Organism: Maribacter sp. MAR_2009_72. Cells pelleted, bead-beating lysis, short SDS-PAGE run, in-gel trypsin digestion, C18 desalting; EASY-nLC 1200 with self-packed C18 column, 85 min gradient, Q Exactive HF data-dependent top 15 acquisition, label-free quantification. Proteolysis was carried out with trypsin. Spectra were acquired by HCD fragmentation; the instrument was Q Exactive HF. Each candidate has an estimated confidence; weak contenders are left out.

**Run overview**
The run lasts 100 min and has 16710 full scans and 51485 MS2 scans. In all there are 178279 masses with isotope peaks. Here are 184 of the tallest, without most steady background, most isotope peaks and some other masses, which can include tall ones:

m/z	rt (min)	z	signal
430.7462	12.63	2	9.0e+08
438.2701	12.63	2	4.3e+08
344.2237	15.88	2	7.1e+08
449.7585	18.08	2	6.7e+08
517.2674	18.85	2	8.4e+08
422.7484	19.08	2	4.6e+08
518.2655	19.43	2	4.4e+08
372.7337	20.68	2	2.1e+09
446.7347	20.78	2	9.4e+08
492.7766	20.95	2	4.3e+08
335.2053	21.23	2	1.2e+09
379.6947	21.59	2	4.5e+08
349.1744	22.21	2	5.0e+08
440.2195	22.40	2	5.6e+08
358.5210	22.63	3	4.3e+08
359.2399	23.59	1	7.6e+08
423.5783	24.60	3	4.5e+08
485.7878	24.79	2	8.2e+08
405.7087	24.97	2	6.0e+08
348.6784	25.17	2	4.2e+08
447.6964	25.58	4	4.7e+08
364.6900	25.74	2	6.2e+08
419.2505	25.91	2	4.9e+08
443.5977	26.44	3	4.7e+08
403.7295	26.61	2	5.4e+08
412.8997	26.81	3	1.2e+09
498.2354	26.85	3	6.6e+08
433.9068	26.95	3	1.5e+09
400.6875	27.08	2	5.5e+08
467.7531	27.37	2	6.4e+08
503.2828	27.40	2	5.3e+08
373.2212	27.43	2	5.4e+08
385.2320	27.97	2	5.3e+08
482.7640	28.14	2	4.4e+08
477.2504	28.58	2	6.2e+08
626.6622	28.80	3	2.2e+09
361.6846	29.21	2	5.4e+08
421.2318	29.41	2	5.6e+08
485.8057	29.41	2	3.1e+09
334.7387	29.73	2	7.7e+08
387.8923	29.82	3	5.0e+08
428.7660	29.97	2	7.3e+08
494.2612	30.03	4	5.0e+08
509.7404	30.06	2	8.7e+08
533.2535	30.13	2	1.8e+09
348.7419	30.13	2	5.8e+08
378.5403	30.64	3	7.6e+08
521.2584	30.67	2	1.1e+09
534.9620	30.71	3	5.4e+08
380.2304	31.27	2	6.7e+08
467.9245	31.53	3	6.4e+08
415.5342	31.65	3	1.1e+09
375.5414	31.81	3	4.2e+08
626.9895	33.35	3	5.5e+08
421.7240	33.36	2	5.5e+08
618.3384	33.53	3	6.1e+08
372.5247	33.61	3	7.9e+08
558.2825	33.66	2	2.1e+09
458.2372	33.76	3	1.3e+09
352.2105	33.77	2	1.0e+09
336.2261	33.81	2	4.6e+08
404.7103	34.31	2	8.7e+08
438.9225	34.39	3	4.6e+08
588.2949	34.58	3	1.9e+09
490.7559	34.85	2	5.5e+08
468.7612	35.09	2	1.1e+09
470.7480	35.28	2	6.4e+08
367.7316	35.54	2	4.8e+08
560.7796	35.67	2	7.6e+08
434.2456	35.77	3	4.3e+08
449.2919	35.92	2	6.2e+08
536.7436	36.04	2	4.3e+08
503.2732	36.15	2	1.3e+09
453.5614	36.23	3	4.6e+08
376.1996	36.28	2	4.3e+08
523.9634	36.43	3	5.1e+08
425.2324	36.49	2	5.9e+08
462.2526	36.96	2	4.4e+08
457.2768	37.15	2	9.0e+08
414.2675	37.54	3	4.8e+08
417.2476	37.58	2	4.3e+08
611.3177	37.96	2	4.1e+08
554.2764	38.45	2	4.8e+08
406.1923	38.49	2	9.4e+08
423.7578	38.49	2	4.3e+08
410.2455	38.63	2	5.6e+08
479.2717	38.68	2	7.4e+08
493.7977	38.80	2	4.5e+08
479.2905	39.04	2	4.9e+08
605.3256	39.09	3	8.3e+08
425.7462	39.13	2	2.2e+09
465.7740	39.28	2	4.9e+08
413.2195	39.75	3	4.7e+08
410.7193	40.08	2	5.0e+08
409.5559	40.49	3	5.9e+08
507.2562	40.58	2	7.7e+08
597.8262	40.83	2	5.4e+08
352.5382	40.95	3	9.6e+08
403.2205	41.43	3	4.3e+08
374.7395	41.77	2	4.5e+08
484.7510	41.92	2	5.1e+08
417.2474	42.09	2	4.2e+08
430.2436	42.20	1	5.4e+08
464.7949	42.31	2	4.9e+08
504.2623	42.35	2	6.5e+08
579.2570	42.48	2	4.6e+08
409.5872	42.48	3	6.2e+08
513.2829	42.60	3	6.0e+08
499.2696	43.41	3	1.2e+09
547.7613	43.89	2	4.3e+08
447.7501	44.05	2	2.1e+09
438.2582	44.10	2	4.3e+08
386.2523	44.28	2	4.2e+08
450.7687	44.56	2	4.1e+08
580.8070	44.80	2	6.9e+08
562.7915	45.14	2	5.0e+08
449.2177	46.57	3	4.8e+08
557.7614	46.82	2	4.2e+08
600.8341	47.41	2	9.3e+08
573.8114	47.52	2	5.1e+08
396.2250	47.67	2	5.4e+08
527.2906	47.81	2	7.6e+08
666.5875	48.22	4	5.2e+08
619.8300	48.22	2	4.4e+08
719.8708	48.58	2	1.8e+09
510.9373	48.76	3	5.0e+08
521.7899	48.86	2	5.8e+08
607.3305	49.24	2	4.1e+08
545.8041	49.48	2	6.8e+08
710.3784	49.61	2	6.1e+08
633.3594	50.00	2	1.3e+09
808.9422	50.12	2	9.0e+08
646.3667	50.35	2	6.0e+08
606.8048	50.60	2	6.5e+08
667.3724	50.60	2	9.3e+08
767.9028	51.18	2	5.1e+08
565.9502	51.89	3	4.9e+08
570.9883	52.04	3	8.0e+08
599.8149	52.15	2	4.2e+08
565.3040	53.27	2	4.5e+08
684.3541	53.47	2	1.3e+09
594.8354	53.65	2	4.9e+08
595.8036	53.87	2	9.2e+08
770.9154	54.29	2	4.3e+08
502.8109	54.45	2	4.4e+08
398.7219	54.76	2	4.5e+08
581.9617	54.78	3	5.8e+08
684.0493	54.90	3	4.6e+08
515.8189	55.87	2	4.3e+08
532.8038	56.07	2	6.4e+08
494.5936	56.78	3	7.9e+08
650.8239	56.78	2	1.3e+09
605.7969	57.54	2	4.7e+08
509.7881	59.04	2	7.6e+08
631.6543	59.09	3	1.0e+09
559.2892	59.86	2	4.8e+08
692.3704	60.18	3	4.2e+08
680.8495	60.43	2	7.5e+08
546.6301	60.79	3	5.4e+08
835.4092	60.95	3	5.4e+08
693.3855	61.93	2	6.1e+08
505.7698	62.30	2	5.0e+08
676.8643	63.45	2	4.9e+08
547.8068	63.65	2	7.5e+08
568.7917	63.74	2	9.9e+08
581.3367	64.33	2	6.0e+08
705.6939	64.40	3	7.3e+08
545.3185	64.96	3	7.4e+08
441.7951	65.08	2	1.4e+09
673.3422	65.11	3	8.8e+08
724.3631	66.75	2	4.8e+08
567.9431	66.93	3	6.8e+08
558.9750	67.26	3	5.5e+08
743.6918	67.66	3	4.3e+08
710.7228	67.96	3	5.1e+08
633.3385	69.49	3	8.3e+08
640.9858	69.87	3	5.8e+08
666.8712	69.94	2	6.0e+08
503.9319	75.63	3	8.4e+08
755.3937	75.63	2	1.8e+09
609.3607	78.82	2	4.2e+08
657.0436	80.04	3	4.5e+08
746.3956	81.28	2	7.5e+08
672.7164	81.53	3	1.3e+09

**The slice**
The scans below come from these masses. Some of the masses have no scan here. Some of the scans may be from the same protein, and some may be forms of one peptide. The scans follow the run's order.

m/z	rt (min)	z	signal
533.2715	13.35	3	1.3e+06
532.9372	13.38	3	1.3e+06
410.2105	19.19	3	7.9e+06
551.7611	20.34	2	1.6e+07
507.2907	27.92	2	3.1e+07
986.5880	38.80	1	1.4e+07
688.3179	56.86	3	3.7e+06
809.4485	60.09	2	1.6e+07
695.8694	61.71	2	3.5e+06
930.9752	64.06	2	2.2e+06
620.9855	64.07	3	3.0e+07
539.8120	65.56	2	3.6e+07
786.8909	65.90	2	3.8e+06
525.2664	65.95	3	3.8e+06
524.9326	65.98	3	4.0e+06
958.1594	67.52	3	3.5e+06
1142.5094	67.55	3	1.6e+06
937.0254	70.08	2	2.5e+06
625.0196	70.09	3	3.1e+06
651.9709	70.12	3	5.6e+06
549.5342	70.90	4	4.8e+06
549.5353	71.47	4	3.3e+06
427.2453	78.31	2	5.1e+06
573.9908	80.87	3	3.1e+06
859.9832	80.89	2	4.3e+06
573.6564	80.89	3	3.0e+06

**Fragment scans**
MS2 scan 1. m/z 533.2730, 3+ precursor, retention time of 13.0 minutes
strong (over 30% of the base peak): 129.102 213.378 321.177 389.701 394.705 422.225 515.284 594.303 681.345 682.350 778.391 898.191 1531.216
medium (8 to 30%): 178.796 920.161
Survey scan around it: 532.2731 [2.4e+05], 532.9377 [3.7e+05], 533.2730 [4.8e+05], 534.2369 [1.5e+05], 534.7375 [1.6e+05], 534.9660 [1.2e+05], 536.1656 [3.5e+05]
Ions assigned: y3+ +SSK at 321.18 | y4+ +T at 422.23 | y6+ +TA at 594.30 | y7+ +S at 681.35 | y8+ +P at 778.39 | y8++ at 389.70 | y1-H2O+ at 129.10 | y7+ isotope at 682.35
Peptide call: GHKDIPGNPSTATSSK with an M+1 precursor (90%)

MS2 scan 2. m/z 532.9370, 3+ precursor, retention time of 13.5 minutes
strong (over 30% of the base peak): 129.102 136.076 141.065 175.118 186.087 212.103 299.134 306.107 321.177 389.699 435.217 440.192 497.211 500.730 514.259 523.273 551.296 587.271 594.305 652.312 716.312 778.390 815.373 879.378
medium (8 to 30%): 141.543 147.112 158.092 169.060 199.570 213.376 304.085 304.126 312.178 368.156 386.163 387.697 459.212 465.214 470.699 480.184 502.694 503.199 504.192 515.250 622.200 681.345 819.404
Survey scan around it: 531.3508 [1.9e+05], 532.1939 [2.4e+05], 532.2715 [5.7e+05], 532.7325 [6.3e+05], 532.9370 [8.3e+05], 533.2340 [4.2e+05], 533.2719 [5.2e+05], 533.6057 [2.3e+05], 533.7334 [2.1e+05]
Ions assigned: y1+ +K at 147.11 | y3+ +SS at 321.18 | y6+ +TAT at 594.31 | y7+ +S at 681.35 | y8+ +P at 778.39 | y8++ at 389.70 | b5+ at 551.30 | b8+ +PGN at 819.40 | y1-H2O+ at 129.10 | y11-NH3++ at 515.25 | NPS internal at 299.13
Peptide call: GHKDIPGNPSTATSSK (90%)

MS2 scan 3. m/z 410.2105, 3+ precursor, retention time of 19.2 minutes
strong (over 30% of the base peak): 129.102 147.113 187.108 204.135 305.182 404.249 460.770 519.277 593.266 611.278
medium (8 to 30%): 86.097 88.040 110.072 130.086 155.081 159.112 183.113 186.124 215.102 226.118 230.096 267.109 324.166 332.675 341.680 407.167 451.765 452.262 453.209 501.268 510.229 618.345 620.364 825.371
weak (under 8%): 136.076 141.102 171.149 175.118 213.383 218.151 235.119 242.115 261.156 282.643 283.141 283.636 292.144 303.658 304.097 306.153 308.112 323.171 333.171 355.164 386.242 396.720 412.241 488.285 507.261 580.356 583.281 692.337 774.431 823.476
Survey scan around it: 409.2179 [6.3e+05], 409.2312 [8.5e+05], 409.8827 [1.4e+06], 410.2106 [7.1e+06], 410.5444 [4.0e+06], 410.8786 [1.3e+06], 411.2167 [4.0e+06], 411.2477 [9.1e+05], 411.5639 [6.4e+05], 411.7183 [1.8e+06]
Ions assigned: y1+ +K at 147.11 | y2+ +G at 204.14 | y3+ +T at 305.18 | y4+ +V at 404.25 | y5+ +D at 519.28 | y6+ +V at 618.35 | b2+ +SV at 187.11 | b3+ +H at 324.17 | b4+ +E at 453.21 | b5+ +G at 510.23 | b6+ +T at 611.28 | b8+ +VD at 825.37 | y1-H2O+ at 129.10 | y1-NH3+ at 130.09 | y2-H2O+ at 186.12 | y4-H2O+ at 386.24 | y5-H2O+ at 501.27 | b3-H2O+ at 306.15 | b6-H2O+ at 593.27 | b7-H2O+ at 692.34 | a2+ at 159.11 | a6+ at 583.28 | VD internal at 215.10 | HE internal at 267.11 | imm(D) at 88.04 | imm(H) at 110.07
Peptide call: SVHEGTVDVTGK (99%)

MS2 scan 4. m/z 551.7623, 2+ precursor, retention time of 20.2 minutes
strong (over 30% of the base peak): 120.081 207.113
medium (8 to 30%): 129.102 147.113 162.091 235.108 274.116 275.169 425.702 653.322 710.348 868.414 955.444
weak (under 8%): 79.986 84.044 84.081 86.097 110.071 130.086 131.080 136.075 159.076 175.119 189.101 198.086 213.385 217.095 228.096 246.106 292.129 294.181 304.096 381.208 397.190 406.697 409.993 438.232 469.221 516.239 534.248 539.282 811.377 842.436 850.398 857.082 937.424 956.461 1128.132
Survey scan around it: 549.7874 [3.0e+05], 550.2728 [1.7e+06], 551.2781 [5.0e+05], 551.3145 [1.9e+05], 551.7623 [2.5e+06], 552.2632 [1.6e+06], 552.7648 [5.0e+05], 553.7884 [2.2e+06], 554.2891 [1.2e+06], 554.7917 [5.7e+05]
Ions assigned: y1+ +K at 147.11 | y3+ +GA at 275.17 | y4+ +Y at 438.23 | y5+ +T at 539.28 | y7+ +GG at 653.32 | y8+ +G at 710.35 | y10+ +GT at 868.41 | y11+ +S at 955.44 | b2+ +FS at 235.11 | b3+ +G at 292.13 | y1-H2O+ at 129.10 | y1-NH3+ at 130.09 | y9-H2O++ at 397.19 | y10-H2O+ at 850.40 | y10-H2O++ at 425.70 | y11-H2O+ at 937.42 | y11-H2O++ at 469.22 | b2-H2O+ at 217.10 | b3-H2O+ at 274.12 | a2+ at 207.11 | GT-CO internal at 131.08 | GT internal at 159.08 | SGT-H2O internal at 228.10 | SGT internal at 246.11 | imm(K-NH3) at 84.08 | imm(F) at 120.08 | imm(Y) at 136.08
Peptide call: FSGTGGGTYGAK (99%)

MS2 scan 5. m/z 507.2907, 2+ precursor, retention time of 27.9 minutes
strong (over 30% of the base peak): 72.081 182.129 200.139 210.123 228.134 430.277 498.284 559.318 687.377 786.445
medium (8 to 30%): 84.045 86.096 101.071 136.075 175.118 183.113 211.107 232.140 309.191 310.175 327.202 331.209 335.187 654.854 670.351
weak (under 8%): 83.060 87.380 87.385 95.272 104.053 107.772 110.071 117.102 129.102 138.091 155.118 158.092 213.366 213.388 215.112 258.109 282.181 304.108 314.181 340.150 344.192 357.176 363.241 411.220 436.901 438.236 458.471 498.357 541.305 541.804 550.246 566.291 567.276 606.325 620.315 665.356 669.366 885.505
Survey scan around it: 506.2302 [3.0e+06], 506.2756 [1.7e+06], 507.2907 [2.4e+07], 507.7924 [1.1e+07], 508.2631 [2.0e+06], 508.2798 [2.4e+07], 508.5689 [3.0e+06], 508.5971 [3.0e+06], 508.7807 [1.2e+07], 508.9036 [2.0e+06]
Ions assigned: y1+ +R at 175.12 | y2+ +G at 232.14 | y3+ +V at 331.21 | y4+ +V at 430.28 | y5+ +E at 559.32 | y6+ +Q at 687.38 | y6++ at 344.19 | y7+ +V at 786.45 | y8+ +V at 885.51 | b2+ +QV at 228.13 | b3+ +V at 327.20 | y1-NH3+ at 158.09 | y2-NH3+ at 215.11 | y3-NH3+ at 314.18 | y5-H2O+ at 541.31 | y6-H2O+ at 669.37 | y6-NH3+ at 670.35 | y6-H2O++ at 335.19 | b2-H2O+ at 210.12 | b2-NH3+ at 211.11 | b3-H2O+ at 309.19 | b3-NH3+ at 310.18 | b4-NH3+ at 438.24 | b5-H2O+ at 566.29 | b5-NH3+ at 567.28 | b6-H2O+ at 665.36 | a1+ at 101.07 | a2+ at 200.14 | parent-H2O++ at 498.28 | QE internal at 258.11 | VQE internal at 357.18 | imm(V) at 72.08 | imm(E-H2O) at 84.05
Peptide call: QVVQEVVGR (99%)

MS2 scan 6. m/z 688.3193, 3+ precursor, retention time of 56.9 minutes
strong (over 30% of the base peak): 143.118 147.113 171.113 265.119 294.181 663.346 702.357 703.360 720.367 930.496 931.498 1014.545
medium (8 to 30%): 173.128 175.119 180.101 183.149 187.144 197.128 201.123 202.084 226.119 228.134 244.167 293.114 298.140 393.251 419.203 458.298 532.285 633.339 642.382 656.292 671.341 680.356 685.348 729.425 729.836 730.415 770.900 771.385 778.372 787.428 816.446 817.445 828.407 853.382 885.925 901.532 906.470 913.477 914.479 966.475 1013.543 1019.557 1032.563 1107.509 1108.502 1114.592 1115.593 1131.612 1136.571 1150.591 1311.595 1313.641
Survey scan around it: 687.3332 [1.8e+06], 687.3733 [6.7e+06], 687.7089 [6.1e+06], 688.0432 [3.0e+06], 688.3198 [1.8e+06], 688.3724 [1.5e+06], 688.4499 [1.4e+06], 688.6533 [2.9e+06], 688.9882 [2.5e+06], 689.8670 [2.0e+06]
Ions assigned: y1+ +R at 175.12 | y5+ at 663.35 | y6+ +D at 778.37 | y7+ +K at 906.47 | y8+ +I at 1019.56 | y9+ +M at 1150.59 | y10+ +Y at 1313.64 | y13++ +GVA at 770.90 | y14++ +N(+0.98) at 828.41 | y15++ +D at 885.93 | b2+ +YE at 293.11 | a2+ at 265.12 | GVA internal at 228.13
Peptide call: YEDN(+0.98)GVAYMIKDPEVYR (90%)

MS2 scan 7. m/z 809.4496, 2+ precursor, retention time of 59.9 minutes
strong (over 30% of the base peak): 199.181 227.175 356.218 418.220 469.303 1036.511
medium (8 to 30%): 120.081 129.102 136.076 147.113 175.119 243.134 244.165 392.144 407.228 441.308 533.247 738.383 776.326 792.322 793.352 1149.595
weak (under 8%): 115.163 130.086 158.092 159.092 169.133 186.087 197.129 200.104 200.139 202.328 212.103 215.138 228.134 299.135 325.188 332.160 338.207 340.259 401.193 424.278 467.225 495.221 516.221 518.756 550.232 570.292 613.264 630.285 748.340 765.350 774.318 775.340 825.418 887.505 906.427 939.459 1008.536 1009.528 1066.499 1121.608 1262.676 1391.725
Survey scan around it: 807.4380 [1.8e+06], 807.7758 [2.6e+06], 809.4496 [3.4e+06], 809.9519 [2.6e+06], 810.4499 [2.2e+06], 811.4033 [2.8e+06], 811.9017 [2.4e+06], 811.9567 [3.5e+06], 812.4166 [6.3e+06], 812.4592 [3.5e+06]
Ions assigned: y1+ +K at 147.11 | y2+ +P at 244.17 | y3+ +Y at 407.23 | y4+ +Y at 570.29 | y6+ +PA at 738.38 | y7+ +S at 825.42 | y8+ +N at 939.46 | y9+ +P at 1036.51 | y9++ at 518.76 | y10+ +L at 1149.60 | y11+ +L at 1262.68 | y12+ +E at 1391.73 | b2+ +II at 227.18 | b3+ +E at 356.22 | b4+ +L at 469.30 | y1-H2O+ at 129.10 | y1-NH3+ at 130.09 | b3-H2O+ at 338.21 | a2+ at 199.18 | a4+ at 441.31 | PN internal at 212.10 | IE-CO internal at 215.14 | IE internal at 243.13 | PNS internal at 299.14 | LPN internal at 325.19 | PAY internal at 332.16 | PNSPA internal at 467.23 | PAYY internal at 495.22 | PNSPAY internal at 630.29 | imm(Y) at 136.08
Peptide call: IIELLPNSPAYYPK (99%)

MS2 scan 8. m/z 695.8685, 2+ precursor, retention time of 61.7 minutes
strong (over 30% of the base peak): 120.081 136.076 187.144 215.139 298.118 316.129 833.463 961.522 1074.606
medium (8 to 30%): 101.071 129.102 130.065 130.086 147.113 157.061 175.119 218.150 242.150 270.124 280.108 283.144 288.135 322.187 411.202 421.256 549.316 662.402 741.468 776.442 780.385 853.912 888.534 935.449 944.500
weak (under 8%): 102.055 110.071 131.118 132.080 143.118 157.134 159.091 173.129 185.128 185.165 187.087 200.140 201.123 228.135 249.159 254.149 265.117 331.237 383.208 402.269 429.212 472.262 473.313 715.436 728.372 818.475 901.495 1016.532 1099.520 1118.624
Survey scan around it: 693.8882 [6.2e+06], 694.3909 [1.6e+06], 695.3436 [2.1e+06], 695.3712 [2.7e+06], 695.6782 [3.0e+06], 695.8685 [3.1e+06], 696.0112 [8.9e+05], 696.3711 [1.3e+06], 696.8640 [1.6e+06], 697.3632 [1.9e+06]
Ions assigned: y1+ +R at 175.12 | y2+ +F at 322.19 | y3+ +V at 421.26 | y4+ +Q at 549.32 | y5+ +I at 662.40 | y6+ +N at 776.44 | y7+ +G at 833.46 | y8+ +Q at 961.52 | y9+ +L at 1074.61 | b2+ +EW at 316.13 | b3+ +L at 429.21 | y8-NH3+ at 944.50 | b2-H2O+ at 298.12 | b3-H2O+ at 411.20 | a1+ at 102.06 | a2+ at 288.14 | NI-CO internal at 200.14 | NI internal at 228.14 | LQ internal at 242.15 | imm(Q) at 101.07 | imm(F) at 120.08 | imm(W) at 159.09
Peptide call: EWLQGNIQVFR with an M+1 precursor (99%)

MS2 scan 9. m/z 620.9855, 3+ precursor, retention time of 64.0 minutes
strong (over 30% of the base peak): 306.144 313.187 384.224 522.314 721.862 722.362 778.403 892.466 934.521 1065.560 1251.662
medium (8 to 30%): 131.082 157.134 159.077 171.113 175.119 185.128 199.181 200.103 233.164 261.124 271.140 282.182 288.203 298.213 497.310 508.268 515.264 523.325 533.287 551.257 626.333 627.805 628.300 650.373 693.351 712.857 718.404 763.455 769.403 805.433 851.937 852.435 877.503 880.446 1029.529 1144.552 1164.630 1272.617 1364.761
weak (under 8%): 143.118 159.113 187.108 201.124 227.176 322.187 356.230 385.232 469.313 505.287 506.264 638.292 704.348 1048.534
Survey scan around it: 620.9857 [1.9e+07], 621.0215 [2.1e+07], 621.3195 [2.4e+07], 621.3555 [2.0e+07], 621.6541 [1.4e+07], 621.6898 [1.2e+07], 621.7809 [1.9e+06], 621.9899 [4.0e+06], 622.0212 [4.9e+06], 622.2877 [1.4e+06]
Ions assigned: y1+ +R at 175.12 | y2+ +F at 322.19 | y3+ +W at 508.27 | y5+ +PI at 718.40 | y6+ +S at 805.43 | y7+ +S at 892.47 | y8+ +H at 1029.53 | y8++ at 515.26 | y9+ +D at 1144.55 | y10+ +Q at 1272.62 | y11++ +L at 693.35 | y12++ +G at 721.86 | y13++ +I at 778.40 | y14++ +F at 851.94 | y15++ +G at 880.45 | b2+ +TG at 159.08 | b3+ +F at 306.14 | y8-H2O++ at 506.26 | y10-H2O++ at 627.81 | y10-NH3++ at 628.30 | y12-H2O++ at 712.86 | y13-H2O++ at 769.40 | a2+ at 131.08 | y12++ isotope at 722.36 | y14++ isotope at 852.44
Peptide call: TGFIGLQDHSSPIWFR (99%)
Looks chimeric with: IAQAIISVMGNLQPHLR/3 at m/z 621.02, with b2+ at 185.13 | y2+ at 288.20 | b3+ at 313.19 | b4+ at 384.22 | b5+ at 497.31 | y4+ at 522.31 | y5+ at 650.37 | y6+ at 763.46 | y7+ at 877.50 | y8+ at 934.52 | y9+ at 1065.56 | y10+ at 1164.63 | y11+ at 1251.66

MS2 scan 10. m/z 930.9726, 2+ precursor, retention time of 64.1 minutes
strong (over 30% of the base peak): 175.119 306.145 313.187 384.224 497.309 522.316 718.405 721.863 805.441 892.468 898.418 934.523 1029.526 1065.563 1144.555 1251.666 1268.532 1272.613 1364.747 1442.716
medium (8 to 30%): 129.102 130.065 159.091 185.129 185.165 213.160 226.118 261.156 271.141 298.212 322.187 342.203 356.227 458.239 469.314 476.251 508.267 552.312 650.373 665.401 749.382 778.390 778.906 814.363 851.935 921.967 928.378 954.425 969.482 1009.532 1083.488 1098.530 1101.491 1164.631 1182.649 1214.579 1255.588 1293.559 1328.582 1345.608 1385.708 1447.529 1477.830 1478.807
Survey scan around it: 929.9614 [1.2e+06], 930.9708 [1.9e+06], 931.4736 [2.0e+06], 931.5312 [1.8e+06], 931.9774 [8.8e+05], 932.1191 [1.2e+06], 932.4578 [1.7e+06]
Same neutral mass as scan 9, in a different charge state and at about the same time. Shared peaks include scan 9's y5+, y6+, y7+, y8+, y9+, y10+, y12++ and y14++.
Ions assigned: y1+ +R at 175.12 | y2+ +F at 322.19 | y3+ +W at 508.27 | y5+ +PI at 718.41 | y6+ +S at 805.44 | y7+ +S at 892.47 | y8+ +H at 1029.53 | y9+ +D at 1144.56 | y10+ +Q at 1272.61 | y11+ +L at 1385.71 | y12+ +G at 1442.72 | y12++ at 721.86 | y14++ +FI at 851.94 | b3+ +TGF at 306.15 | b5+ +IG at 476.25 | b9+ at 969.48 | y10-NH3+ at 1255.59 | b5-H2O+ at 458.24 | parent-H2O++ at 921.97 | imm(W) at 159.09
Peptide call: TGFIGLQDHSSPIWFR (99%)

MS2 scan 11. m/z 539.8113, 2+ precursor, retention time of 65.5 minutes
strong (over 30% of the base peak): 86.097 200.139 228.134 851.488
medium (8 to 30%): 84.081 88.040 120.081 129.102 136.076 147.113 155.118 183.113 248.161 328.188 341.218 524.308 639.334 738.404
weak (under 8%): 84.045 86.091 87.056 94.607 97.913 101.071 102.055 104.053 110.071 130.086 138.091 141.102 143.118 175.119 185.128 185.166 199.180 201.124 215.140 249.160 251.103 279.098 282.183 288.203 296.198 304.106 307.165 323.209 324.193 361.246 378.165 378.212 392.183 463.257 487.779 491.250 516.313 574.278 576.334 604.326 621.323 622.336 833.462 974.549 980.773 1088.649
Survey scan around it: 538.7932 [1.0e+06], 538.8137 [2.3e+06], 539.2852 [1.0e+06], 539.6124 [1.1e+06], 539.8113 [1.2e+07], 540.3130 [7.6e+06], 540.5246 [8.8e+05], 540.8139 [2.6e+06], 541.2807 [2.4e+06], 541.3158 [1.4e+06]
Ions assigned: y1+ +K at 147.11 | y2+ +T at 248.16 | y3+ +L at 361.25 | y4+ +Y at 524.31 | y5+ +D at 639.33 | y6+ +V at 738.40 | y7+ +L at 851.49 | b2+ +NL at 228.13 | b3+ +L at 341.22 | y1-H2O+ at 129.10 | y1-NH3+ at 130.09 | y5-H2O+ at 621.32 | b3-H2O+ at 323.21 | b3-NH3+ at 324.19 | a1+ at 87.06 | a2+ at 200.14 | LT internal at 215.14 | DY-CO internal at 251.10 | DY internal at 279.10 | LVD internal at 328.19 | VDY internal at 378.17 | DYL internal at 392.18 | LVDY internal at 491.25 | imm(K-NH3) at 84.08 | imm(L/I) at 86.10 | imm(D) at 88.04 | imm(Y) at 136.08
Peptide call: NLLVDYLTK (99%)
From: GTP cyclohydrolase 1 type 2 homolog (SAMN05192545_0440, A0ABY0U1W4, Maribacter dokdonensis)

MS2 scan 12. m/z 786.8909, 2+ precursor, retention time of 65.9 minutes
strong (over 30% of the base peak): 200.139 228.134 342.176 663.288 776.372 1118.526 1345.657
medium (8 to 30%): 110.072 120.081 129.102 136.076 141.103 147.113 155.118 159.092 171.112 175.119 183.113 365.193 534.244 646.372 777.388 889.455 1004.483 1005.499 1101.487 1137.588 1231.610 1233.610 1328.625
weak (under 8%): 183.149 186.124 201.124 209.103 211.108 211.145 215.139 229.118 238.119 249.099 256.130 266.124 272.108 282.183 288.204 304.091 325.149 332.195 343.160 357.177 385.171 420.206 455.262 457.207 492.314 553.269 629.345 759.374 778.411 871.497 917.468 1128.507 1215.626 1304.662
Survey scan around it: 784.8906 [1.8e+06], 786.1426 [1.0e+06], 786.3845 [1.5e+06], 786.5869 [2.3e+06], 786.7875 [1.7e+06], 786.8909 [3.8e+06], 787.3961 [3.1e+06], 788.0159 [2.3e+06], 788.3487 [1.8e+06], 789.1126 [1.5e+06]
Ions assigned: y1+ +R at 175.12 | y3+ +NM at 420.21 | y4+ +N at 534.24 | y5+ +E at 663.29 | y6+ +I at 776.37 | y7+ +L at 889.46 | y8+ +D at 1004.48 | y9+ +N at 1118.53 | y10+ +I at 1231.61 | y11+ +N at 1345.66 | b2+ +NI at 228.13 | b3+ +N at 342.18 | b4+ +I at 455.26 | y11-NH3+ at 1328.63 | b2-NH3+ at 211.11 | b3-NH3+ at 325.15 | a2+ at 200.14 | DL-CO internal at 201.12 | DL internal at 229.12 | IND internal at 343.16 | IEN internal at 357.18 | NIND internal at 457.21
Peptide call: NININDLIENNMR (99%)

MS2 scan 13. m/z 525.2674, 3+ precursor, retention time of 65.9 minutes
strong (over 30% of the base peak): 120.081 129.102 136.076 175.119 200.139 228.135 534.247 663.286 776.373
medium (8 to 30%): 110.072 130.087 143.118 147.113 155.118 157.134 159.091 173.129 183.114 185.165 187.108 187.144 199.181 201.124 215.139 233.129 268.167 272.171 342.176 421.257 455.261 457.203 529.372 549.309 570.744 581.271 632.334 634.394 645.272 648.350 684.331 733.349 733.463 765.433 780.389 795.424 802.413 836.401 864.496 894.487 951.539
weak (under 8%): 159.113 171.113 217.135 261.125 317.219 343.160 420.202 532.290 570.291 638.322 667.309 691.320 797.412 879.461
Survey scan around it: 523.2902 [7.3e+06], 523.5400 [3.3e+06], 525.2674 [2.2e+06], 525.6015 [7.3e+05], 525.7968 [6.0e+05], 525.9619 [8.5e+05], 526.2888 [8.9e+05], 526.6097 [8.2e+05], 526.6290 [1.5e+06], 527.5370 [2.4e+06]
Ions assigned: y1+ +R at 175.12 | y3+ +NM at 420.20 | y4+ +N at 534.25 | y5+ +E at 663.29 | y6+ +I at 776.37 | b2+ +NI at 228.14 | b3+ +N at 342.18 | b4+ +I at 455.26 | b6+ +ND at 684.33 | b7+ +L at 797.41 | y5-H2O+ at 645.27 | b6-NH3+ at 667.31 | b7-NH3+ at 780.39 | a2+ at 200.14 | IND internal at 343.16 | NIND internal at 457.20
Peptide call: NININDLIENNMR with an M+1 precursor (99%)

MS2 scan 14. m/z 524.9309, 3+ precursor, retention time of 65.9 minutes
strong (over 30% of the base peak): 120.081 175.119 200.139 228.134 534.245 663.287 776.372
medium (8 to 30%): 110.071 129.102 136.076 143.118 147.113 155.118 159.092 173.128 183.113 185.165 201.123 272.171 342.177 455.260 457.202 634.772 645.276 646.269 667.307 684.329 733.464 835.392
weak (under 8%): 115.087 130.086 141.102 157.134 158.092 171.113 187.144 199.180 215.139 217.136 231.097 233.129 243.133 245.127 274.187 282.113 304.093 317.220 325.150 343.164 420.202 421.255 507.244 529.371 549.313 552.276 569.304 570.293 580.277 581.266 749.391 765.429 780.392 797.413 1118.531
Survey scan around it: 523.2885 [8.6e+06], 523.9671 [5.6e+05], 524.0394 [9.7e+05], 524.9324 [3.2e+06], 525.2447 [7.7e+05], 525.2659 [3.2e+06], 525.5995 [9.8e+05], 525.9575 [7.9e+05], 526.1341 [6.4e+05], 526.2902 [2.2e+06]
The same neutral mass as scan 12, in a different charge state and at about the same time. The peaks in common include scan 12's b3+, b4+, y1+, y3+, y4+, y5+, y6+ and y9+.
Ions assigned: y1+ +R at 175.12 | y3+ +NM at 420.20 | y4+ +N at 534.25 | y5+ +E at 663.29 | y6+ +I at 776.37 | y9+ +NDL at 1118.53 | b2+ +NI at 228.13 | b3+ +N at 342.18 | b4+ +I at 455.26 | b5+ +N at 569.30 | b6+ +D at 684.33 | b7+ +L at 797.41 | y1-NH3+ at 158.09 | y5-H2O+ at 645.28 | b3-NH3+ at 325.15 | b5-NH3+ at 552.28 | b6-NH3+ at 667.31 | b7-NH3+ at 780.39 | a2+ at 200.14 | IE-CO internal at 215.14 | IE internal at 243.13 | IND internal at 343.16 | NIND internal at 457.20
Peptide call: NININDLIENNMR (99%)

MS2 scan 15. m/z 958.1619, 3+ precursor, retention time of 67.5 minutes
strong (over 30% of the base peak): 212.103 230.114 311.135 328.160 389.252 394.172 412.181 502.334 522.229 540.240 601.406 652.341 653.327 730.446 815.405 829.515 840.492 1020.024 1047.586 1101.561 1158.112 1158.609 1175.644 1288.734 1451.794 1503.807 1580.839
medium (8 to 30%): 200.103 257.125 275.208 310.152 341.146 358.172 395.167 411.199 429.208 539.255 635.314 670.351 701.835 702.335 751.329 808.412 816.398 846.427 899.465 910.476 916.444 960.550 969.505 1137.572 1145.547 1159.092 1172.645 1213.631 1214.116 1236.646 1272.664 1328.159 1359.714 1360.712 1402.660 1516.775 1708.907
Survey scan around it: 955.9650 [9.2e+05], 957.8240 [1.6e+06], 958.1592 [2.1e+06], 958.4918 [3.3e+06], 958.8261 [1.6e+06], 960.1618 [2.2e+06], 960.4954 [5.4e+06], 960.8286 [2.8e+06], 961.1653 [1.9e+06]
Ions assigned: y2+ +KK at 275.21 | y3+ +N at 389.25 | y4+ +I at 502.33 | y5+ +V at 601.41 | y6+ +E at 730.45 | y7+ +V at 829.52 | y8+ +M at 960.55 | y9+ +S at 1047.59 | y10+ +Q at 1175.64 | y11+ +L at 1288.73 | y12+ +Y at 1451.79 | y13+ +E at 1580.84 | y14+ +Q at 1708.91 | y16++ +TQ at 969.51 | y17++ +T at 1020.02 | y18++ +Y at 1101.56 | y19++ +L at 1158.11 | y21++ +TQ at 1272.66 | b2+ +QA at 200.10 | b3+ +Q at 328.16 | b4+ +T at 429.21 | b6+ +QL at 670.35 | y10-NH3+ at 1158.61 | y14-NH3++ at 846.43 | y15-NH3++ at 910.48 | y20-NH3++ at 1213.63 | y22-NH3++ at 1328.16 | b3-H2O+ at 310.15 | b3-NH3+ at 311.14 | b4-H2O+ at 411.20 | b4-NH3+ at 412.18 | b5-H2O+ at 539.26 | b5-NH3+ at 540.24 | b6-H2O+ at 652.34 | b6-NH3+ at 653.33 | b7-H2O+ at 815.41 | b7-NH3+ at 816.40 | b8-H2O+ at 916.44 | b10-H2O+ at 1145.55 | b12-H2O+ at 1402.66 | QT-H2O internal at 212.10 | QT internal at 230.11 | QQ internal at 257.13 | QTQ internal at 358.17
Peptide call: QAQTQLYTTQQEYLQSMVEVINKK with an M+1 precursor (99%)

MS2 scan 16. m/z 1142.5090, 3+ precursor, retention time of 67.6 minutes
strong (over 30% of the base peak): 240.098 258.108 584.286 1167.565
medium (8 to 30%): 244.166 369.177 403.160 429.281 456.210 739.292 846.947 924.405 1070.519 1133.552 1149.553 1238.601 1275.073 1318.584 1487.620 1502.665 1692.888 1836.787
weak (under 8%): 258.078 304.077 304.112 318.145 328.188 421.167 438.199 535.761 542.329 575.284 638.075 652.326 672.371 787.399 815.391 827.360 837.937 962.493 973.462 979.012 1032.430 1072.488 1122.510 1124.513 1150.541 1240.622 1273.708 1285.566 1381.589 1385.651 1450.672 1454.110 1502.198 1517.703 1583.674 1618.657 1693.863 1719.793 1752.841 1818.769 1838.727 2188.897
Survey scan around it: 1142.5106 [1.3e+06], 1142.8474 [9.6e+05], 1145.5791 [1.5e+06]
Ions assigned: y2+ +PK at 244.17 | y4+ +GK at 429.28 | y6+ +QD at 672.37 | y7+ +D at 787.40 | y9+ +GE at 973.46 | y10+ +P at 1070.52 | y10++ at 535.76 | y11+ +P at 1167.57 | y11++ at 584.29 | y12+ +A at 1238.60 | y13+ +F at 1385.65 | y28++ at 1502.20 | y29++ +Y at 1583.67 | b2+ +EQ at 258.11 | b3+ +Y at 421.17 | b10+ at 1072.49 | y11-H2O+ at 1149.55 | y11-NH3+ at 1150.54 | y11-H2O++ at 575.28 | b2-H2O+ at 240.10 | b3-H2O+ at 403.16 | YPG internal at 318.15 | PGVD internal at 369.18 | PGVDS internal at 456.21
Peptide call: EQYPGVDSPVYGSYYSDMFAPPGEDQDGKPK with an M+2 precursor (90%)

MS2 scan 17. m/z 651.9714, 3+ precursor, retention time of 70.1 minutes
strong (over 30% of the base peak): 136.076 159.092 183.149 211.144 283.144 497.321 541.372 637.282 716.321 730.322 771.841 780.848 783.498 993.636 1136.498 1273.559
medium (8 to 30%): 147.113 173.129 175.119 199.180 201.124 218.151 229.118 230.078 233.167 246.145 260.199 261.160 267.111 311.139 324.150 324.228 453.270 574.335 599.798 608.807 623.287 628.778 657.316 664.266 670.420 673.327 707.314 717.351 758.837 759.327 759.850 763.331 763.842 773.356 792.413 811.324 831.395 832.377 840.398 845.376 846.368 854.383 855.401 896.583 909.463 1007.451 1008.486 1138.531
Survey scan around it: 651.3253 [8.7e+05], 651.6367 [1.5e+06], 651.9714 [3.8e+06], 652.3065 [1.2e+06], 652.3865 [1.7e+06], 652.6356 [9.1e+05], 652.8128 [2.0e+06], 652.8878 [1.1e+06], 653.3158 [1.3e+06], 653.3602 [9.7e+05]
Ions assigned: none
Peptide call: unknown

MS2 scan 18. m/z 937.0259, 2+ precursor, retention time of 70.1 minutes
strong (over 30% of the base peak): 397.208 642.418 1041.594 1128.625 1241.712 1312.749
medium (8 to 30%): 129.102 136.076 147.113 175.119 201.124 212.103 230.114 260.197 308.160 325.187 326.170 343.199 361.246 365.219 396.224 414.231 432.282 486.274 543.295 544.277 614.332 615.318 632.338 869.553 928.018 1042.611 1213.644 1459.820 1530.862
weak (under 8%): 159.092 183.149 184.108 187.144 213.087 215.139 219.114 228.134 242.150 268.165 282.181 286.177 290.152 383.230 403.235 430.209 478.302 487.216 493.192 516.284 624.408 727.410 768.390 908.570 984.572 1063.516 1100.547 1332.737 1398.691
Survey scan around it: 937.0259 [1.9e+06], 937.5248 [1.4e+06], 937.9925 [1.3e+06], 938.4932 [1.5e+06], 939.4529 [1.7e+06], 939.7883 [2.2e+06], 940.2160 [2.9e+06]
Ions assigned: y1+ +K at 147.11 | y2+ +L at 260.20 | y3+ +T at 361.25 | y4+ +A at 432.28 | y6+ +PL at 642.42 | y8+ +NI at 869.55 | y9+ +D at 984.57 | y10+ +G at 1041.59 | y11+ +S at 1128.63 | y12+ +I at 1241.71 | y13+ +A at 1312.75 | y14+ +F at 1459.82 | y15+ +A at 1530.86 | b2+ +QT at 230.11 | b3+ +I at 343.20 | b4+ +A at 414.23 | b6+ +FA at 632.34 | y1-H2O+ at 129.10 | y6-H2O+ at 624.41 | b2-H2O+ at 212.10 | b2-NH3+ at 213.09 | b3-H2O+ at 325.19 | b3-NH3+ at 326.17 | b4-H2O+ at 396.22 | b4-NH3+ at 397.21 | b5-H2O+ at 543.30 | b5-NH3+ at 544.28 | b6-H2O+ at 614.33 | b6-NH3+ at 615.32 | b7-H2O+ at 727.41 | b11-H2O+ at 1100.55 | parent-H2O++ at 928.02 | TI-CO internal at 187.14 | IS internal at 201.12 | TI internal at 215.14 | AF internal at 219.11 | NI internal at 228.13 | TIA-H2O internal at 268.17 | PLA internal at 282.18 | TIA internal at 286.18 | AFA internal at 290.15 | PLAT internal at 383.23 | IAFA internal at 403.24
Peptide call: QTIAFAISGDNIPLATLK (99%)

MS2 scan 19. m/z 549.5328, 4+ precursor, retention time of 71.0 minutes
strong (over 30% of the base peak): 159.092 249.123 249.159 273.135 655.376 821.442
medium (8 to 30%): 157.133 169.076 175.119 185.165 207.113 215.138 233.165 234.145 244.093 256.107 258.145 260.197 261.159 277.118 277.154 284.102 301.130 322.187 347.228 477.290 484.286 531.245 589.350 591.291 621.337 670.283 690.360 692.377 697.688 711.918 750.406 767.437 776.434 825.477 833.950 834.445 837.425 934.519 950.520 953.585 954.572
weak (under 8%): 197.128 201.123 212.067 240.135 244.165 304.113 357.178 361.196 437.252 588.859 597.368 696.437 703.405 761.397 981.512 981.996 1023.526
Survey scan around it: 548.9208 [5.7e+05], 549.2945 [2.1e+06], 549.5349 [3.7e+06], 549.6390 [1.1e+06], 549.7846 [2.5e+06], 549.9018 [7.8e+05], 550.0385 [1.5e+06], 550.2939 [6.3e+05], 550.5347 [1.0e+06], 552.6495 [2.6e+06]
Ions assigned: y2+ +LK at 260.20 | y3+ +S at 347.23 | y4+ +H at 484.29 | y5+ +I at 597.37 | y6+ +V at 696.44 | y7+ +E at 825.48 | y8+ +K at 953.59 | y8++ at 477.29 | y11++ +DQI at 655.38 | y11+++ at 437.25 | y12++ +I at 711.92 | y13++ +E at 776.43 | y14++ +D at 833.95 | b2+ +NW at 301.13 | y10-H2O++ at 588.86 | y10-NH3++ at 589.35 | y12-NH3++ at 703.41 | y13-H2O++ at 767.44 | b2-NH3+ at 284.10 | a2+ at 273.14 | IDQ internal at 357.18 | imm(W) at 159.09 | y14++ isotope at 834.45
Peptide call: NWNNDEIDQIKEVIHSLK (99%)

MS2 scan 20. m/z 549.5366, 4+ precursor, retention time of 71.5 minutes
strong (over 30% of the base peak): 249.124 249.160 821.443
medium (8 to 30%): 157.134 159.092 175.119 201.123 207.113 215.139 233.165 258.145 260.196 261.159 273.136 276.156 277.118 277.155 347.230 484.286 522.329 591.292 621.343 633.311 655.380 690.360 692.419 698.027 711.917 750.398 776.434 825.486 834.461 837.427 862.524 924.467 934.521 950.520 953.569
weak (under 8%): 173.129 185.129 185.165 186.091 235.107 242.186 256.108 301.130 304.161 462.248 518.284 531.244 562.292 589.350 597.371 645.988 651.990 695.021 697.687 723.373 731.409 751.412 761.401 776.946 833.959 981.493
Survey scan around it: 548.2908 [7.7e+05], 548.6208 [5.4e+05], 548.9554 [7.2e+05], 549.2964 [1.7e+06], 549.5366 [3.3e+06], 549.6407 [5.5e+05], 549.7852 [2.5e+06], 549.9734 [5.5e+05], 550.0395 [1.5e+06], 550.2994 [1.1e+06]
The same precursor as scan 19. The peaks in common include scan 19's y4+, y5+, y7+, y8+, y11++, y12++, y13++ and y14++.
Ions assigned: y2+ +LK at 260.20 | y3+ +S at 347.23 | y4+ +H at 484.29 | y5+ +I at 597.37 | y7+ +EV at 825.49 | y8+ +K at 953.57 | y11++ +DQI at 655.38 | y12++ +I at 711.92 | y13++ +E at 776.43 | y14++ +D at 833.96 | b2+ +NW at 301.13 | b16+++ at 645.99 | y2-H2O+ at 242.19 | y10-NH3++ at 589.35 | a2+ at 273.14 | imm(W) at 159.09 | y14++ isotope at 834.46
Peptide call: NWNNDEIDQIKEVIHSLK (90%)

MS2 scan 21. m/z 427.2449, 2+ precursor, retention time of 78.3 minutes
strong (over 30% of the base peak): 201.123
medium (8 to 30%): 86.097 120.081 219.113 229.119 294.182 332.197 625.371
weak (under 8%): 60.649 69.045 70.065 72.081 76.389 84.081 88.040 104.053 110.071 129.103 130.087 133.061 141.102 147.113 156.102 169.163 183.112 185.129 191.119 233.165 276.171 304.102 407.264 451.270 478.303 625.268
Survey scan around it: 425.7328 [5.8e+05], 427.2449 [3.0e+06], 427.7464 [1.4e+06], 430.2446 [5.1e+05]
Ions assigned: y1+ +K at 147.11 | y2+ +F at 294.18 | y3+ +L at 407.26 | y4+ +A at 478.30 | y5+ +F at 625.37 | b2+ +DI at 229.12 | y1-H2O+ at 129.10 | y1-NH3+ at 130.09 | y2-H2O+ at 276.17 | a1+ at 88.04 | a2+ at 201.12 | AL internal at 185.13 | FA-CO internal at 191.12 | FA internal at 219.11 | IFA internal at 332.20 | imm(K-NH3) at 84.08 | imm(L/I) at 86.10 | imm(F) at 120.08
Peptide call: DIFALFK (90%)

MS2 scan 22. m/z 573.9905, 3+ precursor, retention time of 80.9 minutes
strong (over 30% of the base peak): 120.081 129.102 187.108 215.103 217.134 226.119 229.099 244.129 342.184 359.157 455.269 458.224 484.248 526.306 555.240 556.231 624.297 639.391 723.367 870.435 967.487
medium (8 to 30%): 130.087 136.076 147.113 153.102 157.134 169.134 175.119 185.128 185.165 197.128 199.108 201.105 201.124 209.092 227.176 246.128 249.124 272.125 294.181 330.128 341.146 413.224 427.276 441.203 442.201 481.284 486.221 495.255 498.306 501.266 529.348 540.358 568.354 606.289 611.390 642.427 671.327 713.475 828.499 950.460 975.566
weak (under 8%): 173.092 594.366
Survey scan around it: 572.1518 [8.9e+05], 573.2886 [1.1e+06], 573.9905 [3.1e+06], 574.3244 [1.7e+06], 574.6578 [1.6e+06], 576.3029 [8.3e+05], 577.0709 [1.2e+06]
Ions assigned: y1+ +K at 147.11 | y2+ +F at 294.18 | y4+ +NS at 495.26 | y5+ +E at 624.30 | y6+ +V at 723.37 | y7+ +F at 870.44 | y8+ +P at 967.49 | y8++ at 484.25 | b2+ +IA at 185.13 | b4+ +PM at 413.22 | b5+ +L at 526.31 | b6+ +L at 639.39 | y1-H2O+ at 129.10 | y1-NH3+ at 130.09 | y5-H2O+ at 606.29 | y8-NH3+ at 950.46 | a2+ at 157.13 | PML internal at 342.18 | PMLL internal at 455.27 | PMLLI internal at 568.35 | imm(F) at 120.08
Peptide call: IAPMLLIPFVENSFK with an M+1 precursor (99%)

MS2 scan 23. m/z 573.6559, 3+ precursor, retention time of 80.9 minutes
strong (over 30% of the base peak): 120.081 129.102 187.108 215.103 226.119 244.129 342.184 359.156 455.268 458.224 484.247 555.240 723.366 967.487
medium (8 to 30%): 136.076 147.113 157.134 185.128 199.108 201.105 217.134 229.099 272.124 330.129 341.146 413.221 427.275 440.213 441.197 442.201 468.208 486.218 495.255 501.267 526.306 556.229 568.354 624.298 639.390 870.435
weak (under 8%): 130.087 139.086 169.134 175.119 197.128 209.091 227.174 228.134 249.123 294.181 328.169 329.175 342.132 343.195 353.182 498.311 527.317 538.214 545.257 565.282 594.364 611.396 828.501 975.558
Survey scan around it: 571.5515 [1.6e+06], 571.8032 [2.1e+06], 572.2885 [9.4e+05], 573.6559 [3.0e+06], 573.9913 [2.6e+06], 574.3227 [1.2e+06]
Ions assigned: y1+ +K at 147.11 | y2+ +F at 294.18 | y4+ +NS at 495.26 | y5+ +E at 624.30 | y6+ +V at 723.37 | y7+ +F at 870.44 | y8+ +P at 967.49 | y8++ at 484.25 | b2+ +IA at 185.13 | b4+ +PM at 413.22 | b5+ +L at 526.31 | b6+ +L at 639.39 | y1-H2O+ at 129.10 | y1-NH3+ at 130.09 | y6-H2O++ at 353.18 | a2+ at 157.13 | a5+ at 498.31 | a6+ at 611.40 | PML internal at 342.18 | PMLL internal at 455.27 | PMLLI internal at 568.35 | imm(F) at 120.08
Peptide call: IAPMLLIPFVENSFK (99%)

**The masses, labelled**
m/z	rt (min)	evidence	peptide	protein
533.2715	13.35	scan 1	GHKDIPGNPSTATSSK with an M+1 precursor	-
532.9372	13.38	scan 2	GHKDIPGNPSTATSSK	-
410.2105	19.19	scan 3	SVHEGTVDVTGK	-
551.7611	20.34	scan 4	FSGTGGGTYGAK	-
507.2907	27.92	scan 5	QVVQEVVGR	-
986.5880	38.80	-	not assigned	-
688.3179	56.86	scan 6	YEDN(+0.98)GVAYMIKDPEVYR	-
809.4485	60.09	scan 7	IIELLPNSPAYYPK	-
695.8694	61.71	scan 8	EWLQGNIQVFR with an M+1 precursor	-
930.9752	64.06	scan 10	TGFIGLQDHSSPIWFR	-
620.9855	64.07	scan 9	TGFIGLQDHSSPIWFR	-
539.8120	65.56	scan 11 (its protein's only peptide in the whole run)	NLLVDYLTK	GTP cyclohydrolase 1 type 2 homolog (A0ABY0U1W4) (rests on one peptide)
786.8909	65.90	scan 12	NININDLIENNMR	-
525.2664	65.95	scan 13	NININDLIENNMR with an M+1 precursor	-
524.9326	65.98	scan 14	NININDLIENNMR	-
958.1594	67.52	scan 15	QAQTQLYTTQQEYLQSMVEVINKK with an M+1 precursor	-
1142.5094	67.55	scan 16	EQYPGVDSPVYGSYYSDMFAPPGEDQDGKPK with an M+2 precursor	-
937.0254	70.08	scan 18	QTIAFAISGDNIPLATLK	-
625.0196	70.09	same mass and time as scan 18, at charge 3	QTIAFAISGDNIPLATLK	-
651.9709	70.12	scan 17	not assigned	-
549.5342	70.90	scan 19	NWNNDEIDQIKEVIHSLK	-
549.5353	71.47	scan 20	NWNNDEIDQIKEVIHSLK	-
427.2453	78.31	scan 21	DIFALFK	-
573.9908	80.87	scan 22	IAPMLLIPFVENSFK with an M+1 precursor	-
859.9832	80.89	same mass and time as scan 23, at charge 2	IAPMLLIPFVENSFK	-
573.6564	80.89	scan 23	IAPMLLIPFVENSFK	-